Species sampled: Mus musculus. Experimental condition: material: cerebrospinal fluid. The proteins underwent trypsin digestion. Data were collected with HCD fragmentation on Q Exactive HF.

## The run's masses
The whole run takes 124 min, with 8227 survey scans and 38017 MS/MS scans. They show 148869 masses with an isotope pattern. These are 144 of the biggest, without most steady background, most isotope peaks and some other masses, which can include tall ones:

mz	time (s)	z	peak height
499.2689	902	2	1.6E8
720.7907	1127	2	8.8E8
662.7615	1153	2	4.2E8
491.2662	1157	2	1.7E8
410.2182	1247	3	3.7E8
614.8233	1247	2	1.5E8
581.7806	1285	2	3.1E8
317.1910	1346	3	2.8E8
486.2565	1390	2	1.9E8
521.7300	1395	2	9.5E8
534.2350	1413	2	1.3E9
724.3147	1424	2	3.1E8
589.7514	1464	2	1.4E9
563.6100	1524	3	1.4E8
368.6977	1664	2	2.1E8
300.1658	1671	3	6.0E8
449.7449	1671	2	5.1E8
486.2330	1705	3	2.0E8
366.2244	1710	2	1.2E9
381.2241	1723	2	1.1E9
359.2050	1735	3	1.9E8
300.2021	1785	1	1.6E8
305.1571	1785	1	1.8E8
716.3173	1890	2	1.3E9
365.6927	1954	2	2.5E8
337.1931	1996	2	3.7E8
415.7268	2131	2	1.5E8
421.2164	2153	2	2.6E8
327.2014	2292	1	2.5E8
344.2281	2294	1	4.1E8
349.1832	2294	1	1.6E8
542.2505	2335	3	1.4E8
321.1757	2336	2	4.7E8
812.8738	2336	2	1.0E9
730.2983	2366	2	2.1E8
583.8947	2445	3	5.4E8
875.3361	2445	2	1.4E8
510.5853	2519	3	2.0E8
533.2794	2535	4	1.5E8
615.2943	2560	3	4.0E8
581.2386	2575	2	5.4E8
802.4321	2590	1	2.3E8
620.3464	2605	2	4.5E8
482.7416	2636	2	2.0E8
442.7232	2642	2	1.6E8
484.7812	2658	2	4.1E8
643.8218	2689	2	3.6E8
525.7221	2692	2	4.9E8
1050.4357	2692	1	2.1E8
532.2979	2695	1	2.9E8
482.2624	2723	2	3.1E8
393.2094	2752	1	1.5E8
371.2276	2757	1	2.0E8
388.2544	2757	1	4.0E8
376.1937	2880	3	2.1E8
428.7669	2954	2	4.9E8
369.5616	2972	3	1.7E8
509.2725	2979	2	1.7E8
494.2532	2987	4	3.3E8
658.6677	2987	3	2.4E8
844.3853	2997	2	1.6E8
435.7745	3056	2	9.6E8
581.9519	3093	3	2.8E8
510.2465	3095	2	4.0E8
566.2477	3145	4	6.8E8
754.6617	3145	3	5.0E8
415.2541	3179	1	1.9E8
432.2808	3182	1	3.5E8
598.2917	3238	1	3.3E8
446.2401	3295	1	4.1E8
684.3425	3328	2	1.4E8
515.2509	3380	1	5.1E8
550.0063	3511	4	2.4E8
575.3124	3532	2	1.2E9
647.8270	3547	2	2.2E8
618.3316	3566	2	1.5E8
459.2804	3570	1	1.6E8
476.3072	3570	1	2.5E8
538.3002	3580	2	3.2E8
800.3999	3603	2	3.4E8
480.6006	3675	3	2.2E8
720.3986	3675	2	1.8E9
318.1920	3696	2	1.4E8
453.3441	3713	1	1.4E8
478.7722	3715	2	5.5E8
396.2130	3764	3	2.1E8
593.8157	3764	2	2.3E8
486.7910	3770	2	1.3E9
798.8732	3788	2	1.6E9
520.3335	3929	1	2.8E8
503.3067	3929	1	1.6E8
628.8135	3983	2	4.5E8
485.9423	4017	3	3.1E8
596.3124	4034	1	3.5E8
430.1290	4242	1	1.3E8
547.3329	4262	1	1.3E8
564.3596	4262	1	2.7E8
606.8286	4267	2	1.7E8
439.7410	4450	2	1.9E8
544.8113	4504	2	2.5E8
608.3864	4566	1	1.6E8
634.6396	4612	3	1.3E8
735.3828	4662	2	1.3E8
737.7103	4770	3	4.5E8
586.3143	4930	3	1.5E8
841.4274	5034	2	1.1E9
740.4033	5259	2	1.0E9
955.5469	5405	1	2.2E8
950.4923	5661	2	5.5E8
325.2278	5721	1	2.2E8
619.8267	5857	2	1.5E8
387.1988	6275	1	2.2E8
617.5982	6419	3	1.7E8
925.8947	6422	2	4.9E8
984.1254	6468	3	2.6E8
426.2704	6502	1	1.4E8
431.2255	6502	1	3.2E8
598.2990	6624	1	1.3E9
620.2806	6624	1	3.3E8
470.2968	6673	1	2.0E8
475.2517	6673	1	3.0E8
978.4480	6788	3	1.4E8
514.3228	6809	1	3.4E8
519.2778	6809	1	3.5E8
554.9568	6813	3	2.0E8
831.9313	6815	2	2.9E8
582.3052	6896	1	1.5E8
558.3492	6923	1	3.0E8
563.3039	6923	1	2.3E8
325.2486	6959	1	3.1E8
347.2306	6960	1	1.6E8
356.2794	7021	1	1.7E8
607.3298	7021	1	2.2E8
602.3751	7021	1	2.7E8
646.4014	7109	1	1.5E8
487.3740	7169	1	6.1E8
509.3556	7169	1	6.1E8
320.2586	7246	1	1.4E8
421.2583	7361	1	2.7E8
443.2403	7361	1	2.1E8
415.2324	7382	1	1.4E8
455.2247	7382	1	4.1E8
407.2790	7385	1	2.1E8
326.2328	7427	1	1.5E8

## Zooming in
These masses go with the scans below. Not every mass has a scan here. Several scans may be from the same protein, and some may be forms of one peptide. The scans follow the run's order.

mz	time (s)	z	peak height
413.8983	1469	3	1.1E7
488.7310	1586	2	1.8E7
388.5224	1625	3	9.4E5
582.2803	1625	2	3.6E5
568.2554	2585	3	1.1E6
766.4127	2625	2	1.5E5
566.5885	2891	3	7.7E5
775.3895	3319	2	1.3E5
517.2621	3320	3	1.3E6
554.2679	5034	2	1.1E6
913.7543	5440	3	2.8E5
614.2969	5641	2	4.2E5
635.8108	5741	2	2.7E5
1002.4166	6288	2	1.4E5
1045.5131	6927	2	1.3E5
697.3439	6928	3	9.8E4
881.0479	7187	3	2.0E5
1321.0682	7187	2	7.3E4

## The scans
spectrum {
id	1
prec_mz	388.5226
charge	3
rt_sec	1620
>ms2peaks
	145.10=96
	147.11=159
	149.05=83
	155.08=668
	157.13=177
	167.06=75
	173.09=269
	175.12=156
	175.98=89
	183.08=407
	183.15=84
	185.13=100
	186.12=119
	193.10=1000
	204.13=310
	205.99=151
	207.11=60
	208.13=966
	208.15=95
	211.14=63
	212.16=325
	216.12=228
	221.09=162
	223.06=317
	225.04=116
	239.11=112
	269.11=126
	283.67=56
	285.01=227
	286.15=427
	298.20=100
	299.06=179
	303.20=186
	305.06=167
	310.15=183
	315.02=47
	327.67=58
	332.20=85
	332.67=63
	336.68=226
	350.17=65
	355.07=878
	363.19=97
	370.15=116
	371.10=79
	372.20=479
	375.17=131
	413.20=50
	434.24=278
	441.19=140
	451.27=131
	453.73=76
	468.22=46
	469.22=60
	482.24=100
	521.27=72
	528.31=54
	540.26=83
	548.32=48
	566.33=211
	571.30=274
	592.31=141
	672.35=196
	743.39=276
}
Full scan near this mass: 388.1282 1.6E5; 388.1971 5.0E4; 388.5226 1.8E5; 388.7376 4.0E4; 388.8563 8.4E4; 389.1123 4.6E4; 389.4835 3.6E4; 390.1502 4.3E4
Suggested sequence: EAGYATHMVGK
Probability: 0.99
Ions assigned: 372.20 -> y7 2+ | 286.15 -> y5 2+ | 183.08 -> b2-H2O | 204.13 -> y2 | 434.24 -> y4 | 743.39 -> y7 | 571.30 -> y5 | 173.09 -> a2 | 336.68 -> y6 2+ | 672.35 -> y6 | 303.20 -> y3 | 310.15 -> internal ATH | 147.11 -> y1 | 441.19 -> internal ATHM | 186.12 -> y2-H2O | 370.15 -> internal THM | 482.24 -> y9 2+ | 363.19 -> y7-H2O 2+ | 453.73 -> y8 2+ | 469.22 -> internal THMV | 327.67 -> y6-H2O 2+

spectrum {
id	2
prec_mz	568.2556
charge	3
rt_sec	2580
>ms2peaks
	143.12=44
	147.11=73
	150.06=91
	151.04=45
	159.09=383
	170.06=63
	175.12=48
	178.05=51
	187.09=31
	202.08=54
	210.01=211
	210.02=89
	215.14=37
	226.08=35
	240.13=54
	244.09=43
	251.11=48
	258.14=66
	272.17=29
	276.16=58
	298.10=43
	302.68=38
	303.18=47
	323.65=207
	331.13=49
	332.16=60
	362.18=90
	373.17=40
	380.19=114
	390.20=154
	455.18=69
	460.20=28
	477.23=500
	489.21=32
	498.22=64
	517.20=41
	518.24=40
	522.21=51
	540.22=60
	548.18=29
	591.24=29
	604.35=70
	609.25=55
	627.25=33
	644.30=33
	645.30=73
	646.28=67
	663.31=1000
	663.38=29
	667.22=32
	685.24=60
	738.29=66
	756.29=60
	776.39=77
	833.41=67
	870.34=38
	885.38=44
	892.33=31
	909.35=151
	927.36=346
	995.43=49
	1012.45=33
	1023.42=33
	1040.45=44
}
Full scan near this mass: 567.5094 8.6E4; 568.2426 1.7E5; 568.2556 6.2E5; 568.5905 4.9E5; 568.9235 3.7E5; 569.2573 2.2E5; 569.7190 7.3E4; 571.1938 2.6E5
Suggested sequence: EIHC[+57.0215]SENGLWSNEK
Probability: 0.99
Ions assigned: 663.31 -> y5 | 477.23 -> y4 | 159.09 -> imm(W) | 927.36 -> b8 | 323.65 -> y5-NH3 2+ | 390.20 -> y3 | 909.35 -> b8-H2O | 380.19 -> b3 | 362.18 -> b3-H2O | 776.39 -> y6 | 147.11 -> y1 | 645.30 -> y5-H2O | 455.18 -> b8-H2O 2+ | 646.28 -> y5-NH3 | 833.41 -> y7 | 258.14 -> y2-H2O | 738.29 -> b6-H2O | 540.22 -> b4 | 756.29 -> b6 | 332.16 -> y5 2+ | 276.16 -> y2 | 609.25 -> b5-H2O | 202.08 -> internal SN | 522.21 -> b4-H2O | 331.13 -> internal SEN | 1040.45 -> b9 | 244.09 -> internal EN | 298.10 -> internal HC[+57.0215] | 517.20 -> internal WSNE | 373.17 -> y3-NH3 | 870.34 -> b7 | 215.14 -> a2 | 226.08 -> internal EN-H2O | 1012.45 -> a9 | 627.25 -> b5 | 1023.42 -> b9-NH3 | 187.09 -> y3-NH3 2+ | 460.20 -> y4-NH3

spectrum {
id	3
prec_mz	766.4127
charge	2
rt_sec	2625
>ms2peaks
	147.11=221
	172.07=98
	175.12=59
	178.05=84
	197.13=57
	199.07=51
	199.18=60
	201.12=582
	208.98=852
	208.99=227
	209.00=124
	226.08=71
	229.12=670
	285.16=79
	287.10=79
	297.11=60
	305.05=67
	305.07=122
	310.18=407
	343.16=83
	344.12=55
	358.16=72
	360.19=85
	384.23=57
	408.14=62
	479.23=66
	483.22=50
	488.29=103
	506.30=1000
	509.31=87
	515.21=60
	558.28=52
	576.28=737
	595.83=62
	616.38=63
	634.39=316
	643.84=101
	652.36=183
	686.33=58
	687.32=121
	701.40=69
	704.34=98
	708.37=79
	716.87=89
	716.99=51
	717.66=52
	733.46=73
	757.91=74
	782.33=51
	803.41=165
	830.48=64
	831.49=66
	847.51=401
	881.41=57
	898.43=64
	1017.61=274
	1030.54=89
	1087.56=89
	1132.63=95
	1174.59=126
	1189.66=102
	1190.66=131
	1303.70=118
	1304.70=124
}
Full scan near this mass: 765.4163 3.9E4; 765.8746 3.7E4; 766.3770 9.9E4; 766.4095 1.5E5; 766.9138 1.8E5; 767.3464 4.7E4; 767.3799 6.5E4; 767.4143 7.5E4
Suggested sequence: VENGDGINVKPVYK
Probability: 0.50
Not ruled out: VENGDGLNVKPVYK 0.50
The I/L forms fit the peaks equally well.
Ions assigned, assuming the first: 506.30 -> y4 | 229.12 -> b2 | 201.12 -> a2 | 310.18 -> y2 | 847.51 -> y7 | 634.39 -> y5 | 1017.61 -> y9 | 147.11 -> y1 | 652.36 -> y12 2+ | 1190.66 -> y11 isotope | 1304.70 -> y12 isotope | 1303.70 -> y12 | 488.29 -> y4-H2O | 1189.66 -> y11 | 643.84 -> y12-NH3 2+ | 172.07 -> internal NG | 1132.63 -> y10 | 716.87 -> y13 2+ | 509.31 -> y9 2+ | 360.19 -> internal PVY | 343.16 -> b3 | 708.37 -> y13-NH3 2+ | 285.16 -> internal GIN | 287.10 -> internal NGD | 733.46 -> y6 | 831.49 -> y7-NH3 isotope | 830.48 -> y7-NH3 | 898.43 -> b9 | 515.21 -> b5 | 881.41 -> b9-NH3 | 197.13 -> internal PV | 384.23 -> internal GINV | 344.12 -> internal NGDG | 782.33 -> b8-NH3

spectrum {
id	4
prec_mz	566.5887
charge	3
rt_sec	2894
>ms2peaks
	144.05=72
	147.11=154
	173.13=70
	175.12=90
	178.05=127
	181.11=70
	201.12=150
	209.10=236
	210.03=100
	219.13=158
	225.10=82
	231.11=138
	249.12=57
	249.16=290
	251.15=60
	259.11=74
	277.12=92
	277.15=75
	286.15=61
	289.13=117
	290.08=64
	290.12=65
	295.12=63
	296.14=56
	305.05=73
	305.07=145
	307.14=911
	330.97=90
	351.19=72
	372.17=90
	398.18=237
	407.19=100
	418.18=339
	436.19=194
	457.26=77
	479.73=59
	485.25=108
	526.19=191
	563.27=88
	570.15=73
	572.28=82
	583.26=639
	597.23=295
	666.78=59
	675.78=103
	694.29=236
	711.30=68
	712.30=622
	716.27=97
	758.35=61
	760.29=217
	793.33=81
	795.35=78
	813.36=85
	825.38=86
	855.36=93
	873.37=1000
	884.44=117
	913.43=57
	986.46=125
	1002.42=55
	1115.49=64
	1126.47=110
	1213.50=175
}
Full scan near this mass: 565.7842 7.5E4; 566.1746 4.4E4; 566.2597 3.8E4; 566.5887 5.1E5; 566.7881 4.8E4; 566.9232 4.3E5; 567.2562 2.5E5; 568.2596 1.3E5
Suggested sequence: IYAHSGEDIEFEC[+57.0215]K
Probability: 0.99
Ions assigned: 873.37 -> b8 | 307.14 -> y2 | 583.26 -> y4 | 712.30 -> y5 | 418.18 -> y3-H2O | 249.16 -> a2 | 209.10 -> internal AH | 694.29 -> y5-H2O | 436.19 -> y3 | 1213.50 -> y10 | 147.11 -> y1 | 986.46 -> b9 | 289.13 -> y2-H2O | 1126.47 -> y9 | 485.25 -> b4 | 675.78 -> y11 2+ | 855.36 -> b8-H2O | 277.12 -> internal EF | 372.17 -> internal YAH | 825.38 -> y6 | 225.10 -> internal HS | 572.28 -> b5 | 457.26 -> a4 | 277.15 -> b2 | 259.11 -> internal EF-H2O | 181.11 -> internal AH-CO | 711.30 -> y12 2+ | 290.12 -> y2-NH3 | 290.08 -> internal EC[+57.0215] | 1115.49 -> b10 | 758.35 -> b7 | 666.78 -> y11-H2O 2+ | 249.12 -> internal EF-CO | 296.14 -> internal AHS

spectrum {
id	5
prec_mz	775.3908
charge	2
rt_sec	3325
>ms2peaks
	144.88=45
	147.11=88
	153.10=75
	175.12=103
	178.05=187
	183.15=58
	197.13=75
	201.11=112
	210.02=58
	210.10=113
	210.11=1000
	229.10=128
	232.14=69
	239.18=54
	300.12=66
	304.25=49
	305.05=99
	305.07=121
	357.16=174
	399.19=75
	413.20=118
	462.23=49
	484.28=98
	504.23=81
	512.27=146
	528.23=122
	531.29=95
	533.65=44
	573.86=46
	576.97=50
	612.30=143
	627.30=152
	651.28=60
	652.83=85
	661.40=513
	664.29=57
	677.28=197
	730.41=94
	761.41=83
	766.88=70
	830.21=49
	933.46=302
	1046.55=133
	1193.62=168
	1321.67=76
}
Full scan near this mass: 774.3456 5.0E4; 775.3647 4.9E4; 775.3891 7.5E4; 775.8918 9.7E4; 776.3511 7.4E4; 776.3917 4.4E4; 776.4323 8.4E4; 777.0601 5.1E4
Suggested sequence: PMQFLGDEETVRK
Probability: 0.99
Ions assigned: 933.46 -> y8 | 357.16 -> b3 | 1193.62 -> y10 | 1046.55 -> y9 | 229.10 -> b2 | 201.11 -> a2 | 147.11 -> y1 | 652.83 -> y11-NH3 2+ | 761.41 -> y6 | 504.23 -> b4 | 1321.67 -> y11 | 766.88 -> p-NH3 2+

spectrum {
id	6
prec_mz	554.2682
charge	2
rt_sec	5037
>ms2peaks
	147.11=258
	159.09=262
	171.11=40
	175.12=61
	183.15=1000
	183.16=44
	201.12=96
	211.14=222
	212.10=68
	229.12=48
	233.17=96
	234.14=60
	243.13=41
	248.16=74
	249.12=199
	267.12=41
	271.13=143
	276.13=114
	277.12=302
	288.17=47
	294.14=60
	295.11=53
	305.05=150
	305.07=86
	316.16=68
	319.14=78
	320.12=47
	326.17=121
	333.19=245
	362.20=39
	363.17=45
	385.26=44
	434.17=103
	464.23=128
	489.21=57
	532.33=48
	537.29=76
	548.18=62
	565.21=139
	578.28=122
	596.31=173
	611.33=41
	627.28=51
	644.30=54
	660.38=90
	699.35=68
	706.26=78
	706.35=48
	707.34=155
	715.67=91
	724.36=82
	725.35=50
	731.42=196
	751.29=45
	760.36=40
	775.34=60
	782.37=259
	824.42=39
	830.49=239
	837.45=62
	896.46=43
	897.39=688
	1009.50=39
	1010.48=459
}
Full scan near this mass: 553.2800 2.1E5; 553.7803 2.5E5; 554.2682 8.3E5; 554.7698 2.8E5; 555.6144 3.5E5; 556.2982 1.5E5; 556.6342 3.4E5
Suggested sequence: PLDGFNMWK
Probability: 0.99
Ions assigned: 183.15 -> a2 | 897.39 -> y7 | 1010.48 -> y8 | 159.09 -> imm(W) | 782.37 -> y6 | 147.11 -> y1 | 333.19 -> y2 | 211.14 -> b2 | 464.23 -> y3 | 578.28 -> y4 | 326.17 -> b3 | 434.17 -> internal DGFN | 201.12 -> internal LD-CO | 319.14 -> internal GFN | 316.16 -> y2-NH3 | 775.34 -> b7 | 644.30 -> b6 | 627.28 -> b6-NH3 | 229.12 -> internal LD | 320.12 -> internal DGF

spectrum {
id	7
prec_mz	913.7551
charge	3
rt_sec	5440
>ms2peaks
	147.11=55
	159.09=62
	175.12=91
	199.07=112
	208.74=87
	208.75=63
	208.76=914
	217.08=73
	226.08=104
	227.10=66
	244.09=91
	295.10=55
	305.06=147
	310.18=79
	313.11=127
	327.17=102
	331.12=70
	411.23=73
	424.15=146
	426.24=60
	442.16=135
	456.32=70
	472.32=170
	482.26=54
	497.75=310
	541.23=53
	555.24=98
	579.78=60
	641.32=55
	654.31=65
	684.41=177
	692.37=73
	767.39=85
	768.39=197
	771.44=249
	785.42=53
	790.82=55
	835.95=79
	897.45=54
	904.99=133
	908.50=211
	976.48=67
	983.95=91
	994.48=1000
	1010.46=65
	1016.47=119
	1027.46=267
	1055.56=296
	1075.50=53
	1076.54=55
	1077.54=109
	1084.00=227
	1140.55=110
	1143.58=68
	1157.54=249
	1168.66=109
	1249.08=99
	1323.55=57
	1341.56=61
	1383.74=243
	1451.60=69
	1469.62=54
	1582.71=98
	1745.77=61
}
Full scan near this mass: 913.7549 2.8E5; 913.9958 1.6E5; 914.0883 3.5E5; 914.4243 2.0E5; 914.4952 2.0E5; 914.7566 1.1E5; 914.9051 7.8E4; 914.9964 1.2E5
Suggested sequence: ENSEILSGSWSEQLYPEGTQATYK with a sodium ion in place of a proton (+21.982 Da); the site is not settled
Probability: 0.90
Ions assigned: 994.48 -> y9 | 497.75 -> y9 2+ | 1027.46 -> y18 2+ | 1157.54 -> y10 | 1084.00 -> y19 2+ | 768.39 -> y7 | 442.16 -> b4-H2O | 313.11 -> b3-H2O | 199.07 -> internal SE-H2O | 1140.55 -> y20 2+ | 226.08 -> b2-H2O | 555.24 -> b5-H2O | 1582.71 -> b14 | 244.09 -> b2 | 983.95 -> y17 2+ | 310.18 -> y2 | 411.23 -> y3 | 217.08 -> internal SE | 331.12 -> b3 | 1451.60 -> b13-H2O | 976.48 -> y9-H2O | 227.10 -> internal PE | 159.09 -> imm(W) | 1341.56 -> b12 | 1745.77 -> b15 | 1323.55 -> b12-H2O | 147.11 -> y1 | 482.26 -> y4 | 1469.62 -> b13 | 1075.50 -> y19-NH3 2+

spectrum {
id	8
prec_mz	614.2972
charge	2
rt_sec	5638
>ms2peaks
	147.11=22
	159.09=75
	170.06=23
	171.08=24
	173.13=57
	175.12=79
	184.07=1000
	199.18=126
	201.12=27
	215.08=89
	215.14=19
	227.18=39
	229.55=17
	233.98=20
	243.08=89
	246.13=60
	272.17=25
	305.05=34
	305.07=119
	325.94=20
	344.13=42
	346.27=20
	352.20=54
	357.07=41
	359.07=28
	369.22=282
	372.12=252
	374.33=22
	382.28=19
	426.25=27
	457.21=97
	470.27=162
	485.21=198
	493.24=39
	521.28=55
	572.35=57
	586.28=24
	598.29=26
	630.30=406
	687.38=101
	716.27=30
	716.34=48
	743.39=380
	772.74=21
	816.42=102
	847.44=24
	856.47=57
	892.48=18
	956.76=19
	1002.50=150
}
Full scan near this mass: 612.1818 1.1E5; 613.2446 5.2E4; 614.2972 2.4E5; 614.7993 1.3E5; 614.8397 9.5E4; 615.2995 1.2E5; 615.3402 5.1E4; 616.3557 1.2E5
Suggested sequence: C[+39.9949]VEILC[+57.0215]TPPR
Probability: 0.75
Ions assigned: 630.30 -> y5 | 743.39 -> y6 | 369.22 -> y3 | 372.12 -> b3 | 485.21 -> b4 | 470.27 -> y4 | 199.18 -> internal IL-CO | 457.21 -> a4 | 215.08 -> a2 | 243.08 -> b2 | 175.12 -> y1 | 856.47 -> y7 | 352.20 -> y3-NH3 | 344.13 -> a3 | 227.18 -> internal IL | 598.29 -> b5 | 272.17 -> y2

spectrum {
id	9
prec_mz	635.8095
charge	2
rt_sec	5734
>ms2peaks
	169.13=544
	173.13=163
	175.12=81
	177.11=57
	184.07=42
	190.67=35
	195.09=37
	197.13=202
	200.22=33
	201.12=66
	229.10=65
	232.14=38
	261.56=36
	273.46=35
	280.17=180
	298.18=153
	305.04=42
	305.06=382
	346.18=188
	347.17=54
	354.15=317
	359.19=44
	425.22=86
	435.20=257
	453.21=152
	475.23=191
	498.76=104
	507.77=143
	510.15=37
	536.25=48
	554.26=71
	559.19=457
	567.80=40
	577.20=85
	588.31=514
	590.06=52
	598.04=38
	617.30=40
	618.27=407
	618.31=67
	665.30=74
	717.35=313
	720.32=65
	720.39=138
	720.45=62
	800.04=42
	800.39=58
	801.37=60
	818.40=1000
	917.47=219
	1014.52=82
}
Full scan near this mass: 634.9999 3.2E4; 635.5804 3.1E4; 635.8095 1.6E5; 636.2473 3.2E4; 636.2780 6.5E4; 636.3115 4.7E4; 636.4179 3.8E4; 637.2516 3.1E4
Suggested sequence: C[+39.9949]LPVTELENGR
Probability: 0.75
Ions assigned: 818.40 -> y7 | 169.13 -> internal PV-CO | 588.31 -> y5 | 354.15 -> b3 | 717.35 -> y6 | 917.47 -> y8 | 197.13 -> internal PV | 475.23 -> y4 | 346.18 -> y3 | 280.17 -> internal PVT-H2O | 173.13 -> internal VT-CO | 298.18 -> internal PVT | 507.77 -> y9 2+ | 498.76 -> y9-H2O 2+ | 1014.52 -> y9 | 175.12 -> y1 | 665.30 -> b6-H2O | 554.26 -> b5 | 201.12 -> internal VT | 229.10 -> a2 | 801.37 -> y7-NH3 | 800.39 -> y7-H2O | 536.25 -> b5-H2O | 232.14 -> y2

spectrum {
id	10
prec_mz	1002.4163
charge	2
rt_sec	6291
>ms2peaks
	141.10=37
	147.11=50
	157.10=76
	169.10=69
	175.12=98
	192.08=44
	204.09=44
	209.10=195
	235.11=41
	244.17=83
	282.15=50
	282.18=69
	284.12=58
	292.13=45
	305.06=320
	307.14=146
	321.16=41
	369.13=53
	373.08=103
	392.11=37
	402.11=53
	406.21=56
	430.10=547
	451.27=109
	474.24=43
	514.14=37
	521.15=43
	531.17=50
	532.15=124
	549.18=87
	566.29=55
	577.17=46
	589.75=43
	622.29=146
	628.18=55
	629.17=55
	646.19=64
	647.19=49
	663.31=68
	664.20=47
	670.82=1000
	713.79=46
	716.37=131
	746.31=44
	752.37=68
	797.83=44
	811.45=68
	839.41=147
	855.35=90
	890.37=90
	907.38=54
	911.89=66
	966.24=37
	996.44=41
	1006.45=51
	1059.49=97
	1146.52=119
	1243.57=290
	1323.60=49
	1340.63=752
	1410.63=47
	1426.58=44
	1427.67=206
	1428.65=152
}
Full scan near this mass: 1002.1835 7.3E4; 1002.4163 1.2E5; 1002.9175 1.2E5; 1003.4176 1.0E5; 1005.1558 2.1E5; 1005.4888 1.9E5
Suggested sequence: C[+57.0215]DN[-17.0265]GFSPPSGYSWDYLR
Probability: 0.70
Ions assigned: 670.82 -> y11 2+ | 1340.63 -> y11 | 430.10 -> b4 | 1243.57 -> y10 | 1427.67 -> y12 | 839.41 -> y6 | 622.29 -> y10 2+ | 1146.52 -> y9 | 451.27 -> y3 | 373.08 -> b3 | 175.12 -> y1 | 1059.49 -> y8 | 549.18 -> a5 | 752.37 -> y5 | 646.19 -> b6-H2O | 566.29 -> y4 | 402.11 -> a4 | 282.15 -> internal SPP | 1323.60 -> y11-NH3 | 1410.63 -> y12-NH3 | 664.20 -> b6 | 577.17 -> b5 | 292.13 -> internal GFS | 235.11 -> internal FS

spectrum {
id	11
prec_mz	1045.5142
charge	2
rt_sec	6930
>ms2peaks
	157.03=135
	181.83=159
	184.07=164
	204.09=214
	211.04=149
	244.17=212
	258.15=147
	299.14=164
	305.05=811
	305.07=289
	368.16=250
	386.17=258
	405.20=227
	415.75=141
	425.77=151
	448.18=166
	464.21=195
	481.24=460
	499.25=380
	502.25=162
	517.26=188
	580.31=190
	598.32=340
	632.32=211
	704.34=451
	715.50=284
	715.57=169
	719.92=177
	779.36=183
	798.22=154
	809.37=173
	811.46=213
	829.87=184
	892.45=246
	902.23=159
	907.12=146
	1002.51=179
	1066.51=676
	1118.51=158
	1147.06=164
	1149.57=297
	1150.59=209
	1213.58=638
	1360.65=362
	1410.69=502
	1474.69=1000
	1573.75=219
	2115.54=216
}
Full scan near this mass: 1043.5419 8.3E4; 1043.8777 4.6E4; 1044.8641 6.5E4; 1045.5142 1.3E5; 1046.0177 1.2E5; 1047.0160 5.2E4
Suggested sequence: SAGTSLVNFFSSLM[+15.9949]NLEEK
Probability: 0.99
Ions assigned: 1474.69 -> y12 | 1066.51 -> y9 | 1213.58 -> y10 | 1410.69 -> y12-CH4SO | 499.25 -> b6-H2O | 1360.65 -> y11 | 598.32 -> b7-H2O | 1149.57 -> y10-CH4SO | 386.17 -> b5-H2O | 892.45 -> y7 | 405.20 -> y3 | 1573.75 -> y13 | 632.32 -> y5 | 517.26 -> b6 | 779.36 -> y6 | 1002.51 -> y9-CH4SO | 299.14 -> b4-H2O | 258.15 -> y2-H2O

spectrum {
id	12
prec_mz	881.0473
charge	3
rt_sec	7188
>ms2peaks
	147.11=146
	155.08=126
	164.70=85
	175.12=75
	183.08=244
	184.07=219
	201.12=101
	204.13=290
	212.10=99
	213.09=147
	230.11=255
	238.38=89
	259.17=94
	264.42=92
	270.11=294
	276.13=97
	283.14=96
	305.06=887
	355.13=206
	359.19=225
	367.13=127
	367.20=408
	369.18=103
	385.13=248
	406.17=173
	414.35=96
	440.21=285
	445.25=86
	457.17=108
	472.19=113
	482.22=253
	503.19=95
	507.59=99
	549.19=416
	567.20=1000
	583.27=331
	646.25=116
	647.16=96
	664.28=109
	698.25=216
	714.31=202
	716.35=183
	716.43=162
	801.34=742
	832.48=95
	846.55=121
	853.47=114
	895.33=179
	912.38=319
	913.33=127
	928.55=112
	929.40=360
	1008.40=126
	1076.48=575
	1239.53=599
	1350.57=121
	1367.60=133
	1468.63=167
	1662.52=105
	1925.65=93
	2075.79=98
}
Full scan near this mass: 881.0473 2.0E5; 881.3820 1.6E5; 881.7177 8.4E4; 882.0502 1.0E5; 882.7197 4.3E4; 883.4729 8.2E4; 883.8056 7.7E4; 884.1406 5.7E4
Suggested sequence: [-17.0265]-QADGPDMQSLFTQYFQSMTDYGK
Probability: 0.99
Ions assigned: 567.20 -> b6 | 801.34 -> y7 | 1239.53 -> y10 | 1076.48 -> y9 | 549.19 -> b6-H2O | 367.20 -> y3 | 929.40 -> y8 | 583.27 -> y5 | 912.38 -> y8-NH3 | 270.11 -> a3 | 204.13 -> y2 | 230.11 -> internal TQ | 482.22 -> y4 | 385.13 -> internal DGPD | 183.08 -> b2 | 698.25 -> b7 | 355.13 -> b4 | 714.31 -> y6 | 895.33 -> b9-H2O | 1468.63 -> y12 | 213.09 -> internal PD | 147.11 -> y1 | 1367.60 -> y11 | 913.33 -> b9 | 155.08 -> a2 | 1008.40 -> b10-H2O | 1350.57 -> y11-NH3 | 472.19 -> internal PDMQ | 201.12 -> internal SL | 212.10 -> internal TQ-H2O | 276.13 -> internal FQ

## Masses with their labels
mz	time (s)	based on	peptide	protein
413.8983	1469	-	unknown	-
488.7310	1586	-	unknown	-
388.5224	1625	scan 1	EAGYATHMVGK	Arsb
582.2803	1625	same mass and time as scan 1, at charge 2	EAGYATHMVGK	Arsb
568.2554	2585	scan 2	EIHC[+57.0215]SENGLWSNEK	Cfh
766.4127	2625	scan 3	VENGDGINVKPVYK (I or L uncertain)	Cfh
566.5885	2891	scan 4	IYAHSGEDIEFEC[+57.0215]K	a variant or close relative of Cfh
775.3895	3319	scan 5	PMQFLGDEETVRK	Pgam1
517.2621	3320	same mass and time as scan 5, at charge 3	PMQFLGDEETVRK	Pgam1
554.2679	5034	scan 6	PLDGFNMWK	Arsb
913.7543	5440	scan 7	ENSEILSGSWSEQLYPEGTQATYK with a sodium ion in place of a proton (+21.982 Da) (unlocalised)	Cfh
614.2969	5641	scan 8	C[+39.9949]VEILC[+57.0215]TPPR (uncertain)	Cfh, if the peptide is right
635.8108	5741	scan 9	C[+39.9949]LPVTELENGR (uncertain)	Cfh, if the peptide is right
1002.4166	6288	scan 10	C[+57.0215]DN[-17.0265]GFSPPSGYSWDYLR (uncertain)	Cfh, if the peptide is right
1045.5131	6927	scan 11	SAGTSLVNFFSSLM[+15.9949]NLEEK	Apoa2
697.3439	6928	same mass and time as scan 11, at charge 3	SAGTSLVNFFSSLM[+15.9949]NLEEK	Apoa2
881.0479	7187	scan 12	[-17.0265]-QADGPDMQSLFTQYFQSMTDYGK	Apoa2
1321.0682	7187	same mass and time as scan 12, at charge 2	[-17.0265]-QADGPDMQSLFTQYFQSMTDYGK	Apoa2

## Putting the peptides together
- Scans 1 and 6: 2 peptides of Arylsulfatase B (Arsb, P50429). These scans cover residues 136-146 and 371-379 of its 534 residues.
- Scans 2, 3, 4 and 7: 4 peptides of Complement factor H (Cfh, P06909) or of its close relatives. Scans 8, 9 and 10 may belong here too.
- Scans 11 and 12: 2 peptides of Apolipoprotein A-II (Apoa2, P09813). These scans cover residues 24-46 and 78-96 of its 102 residues.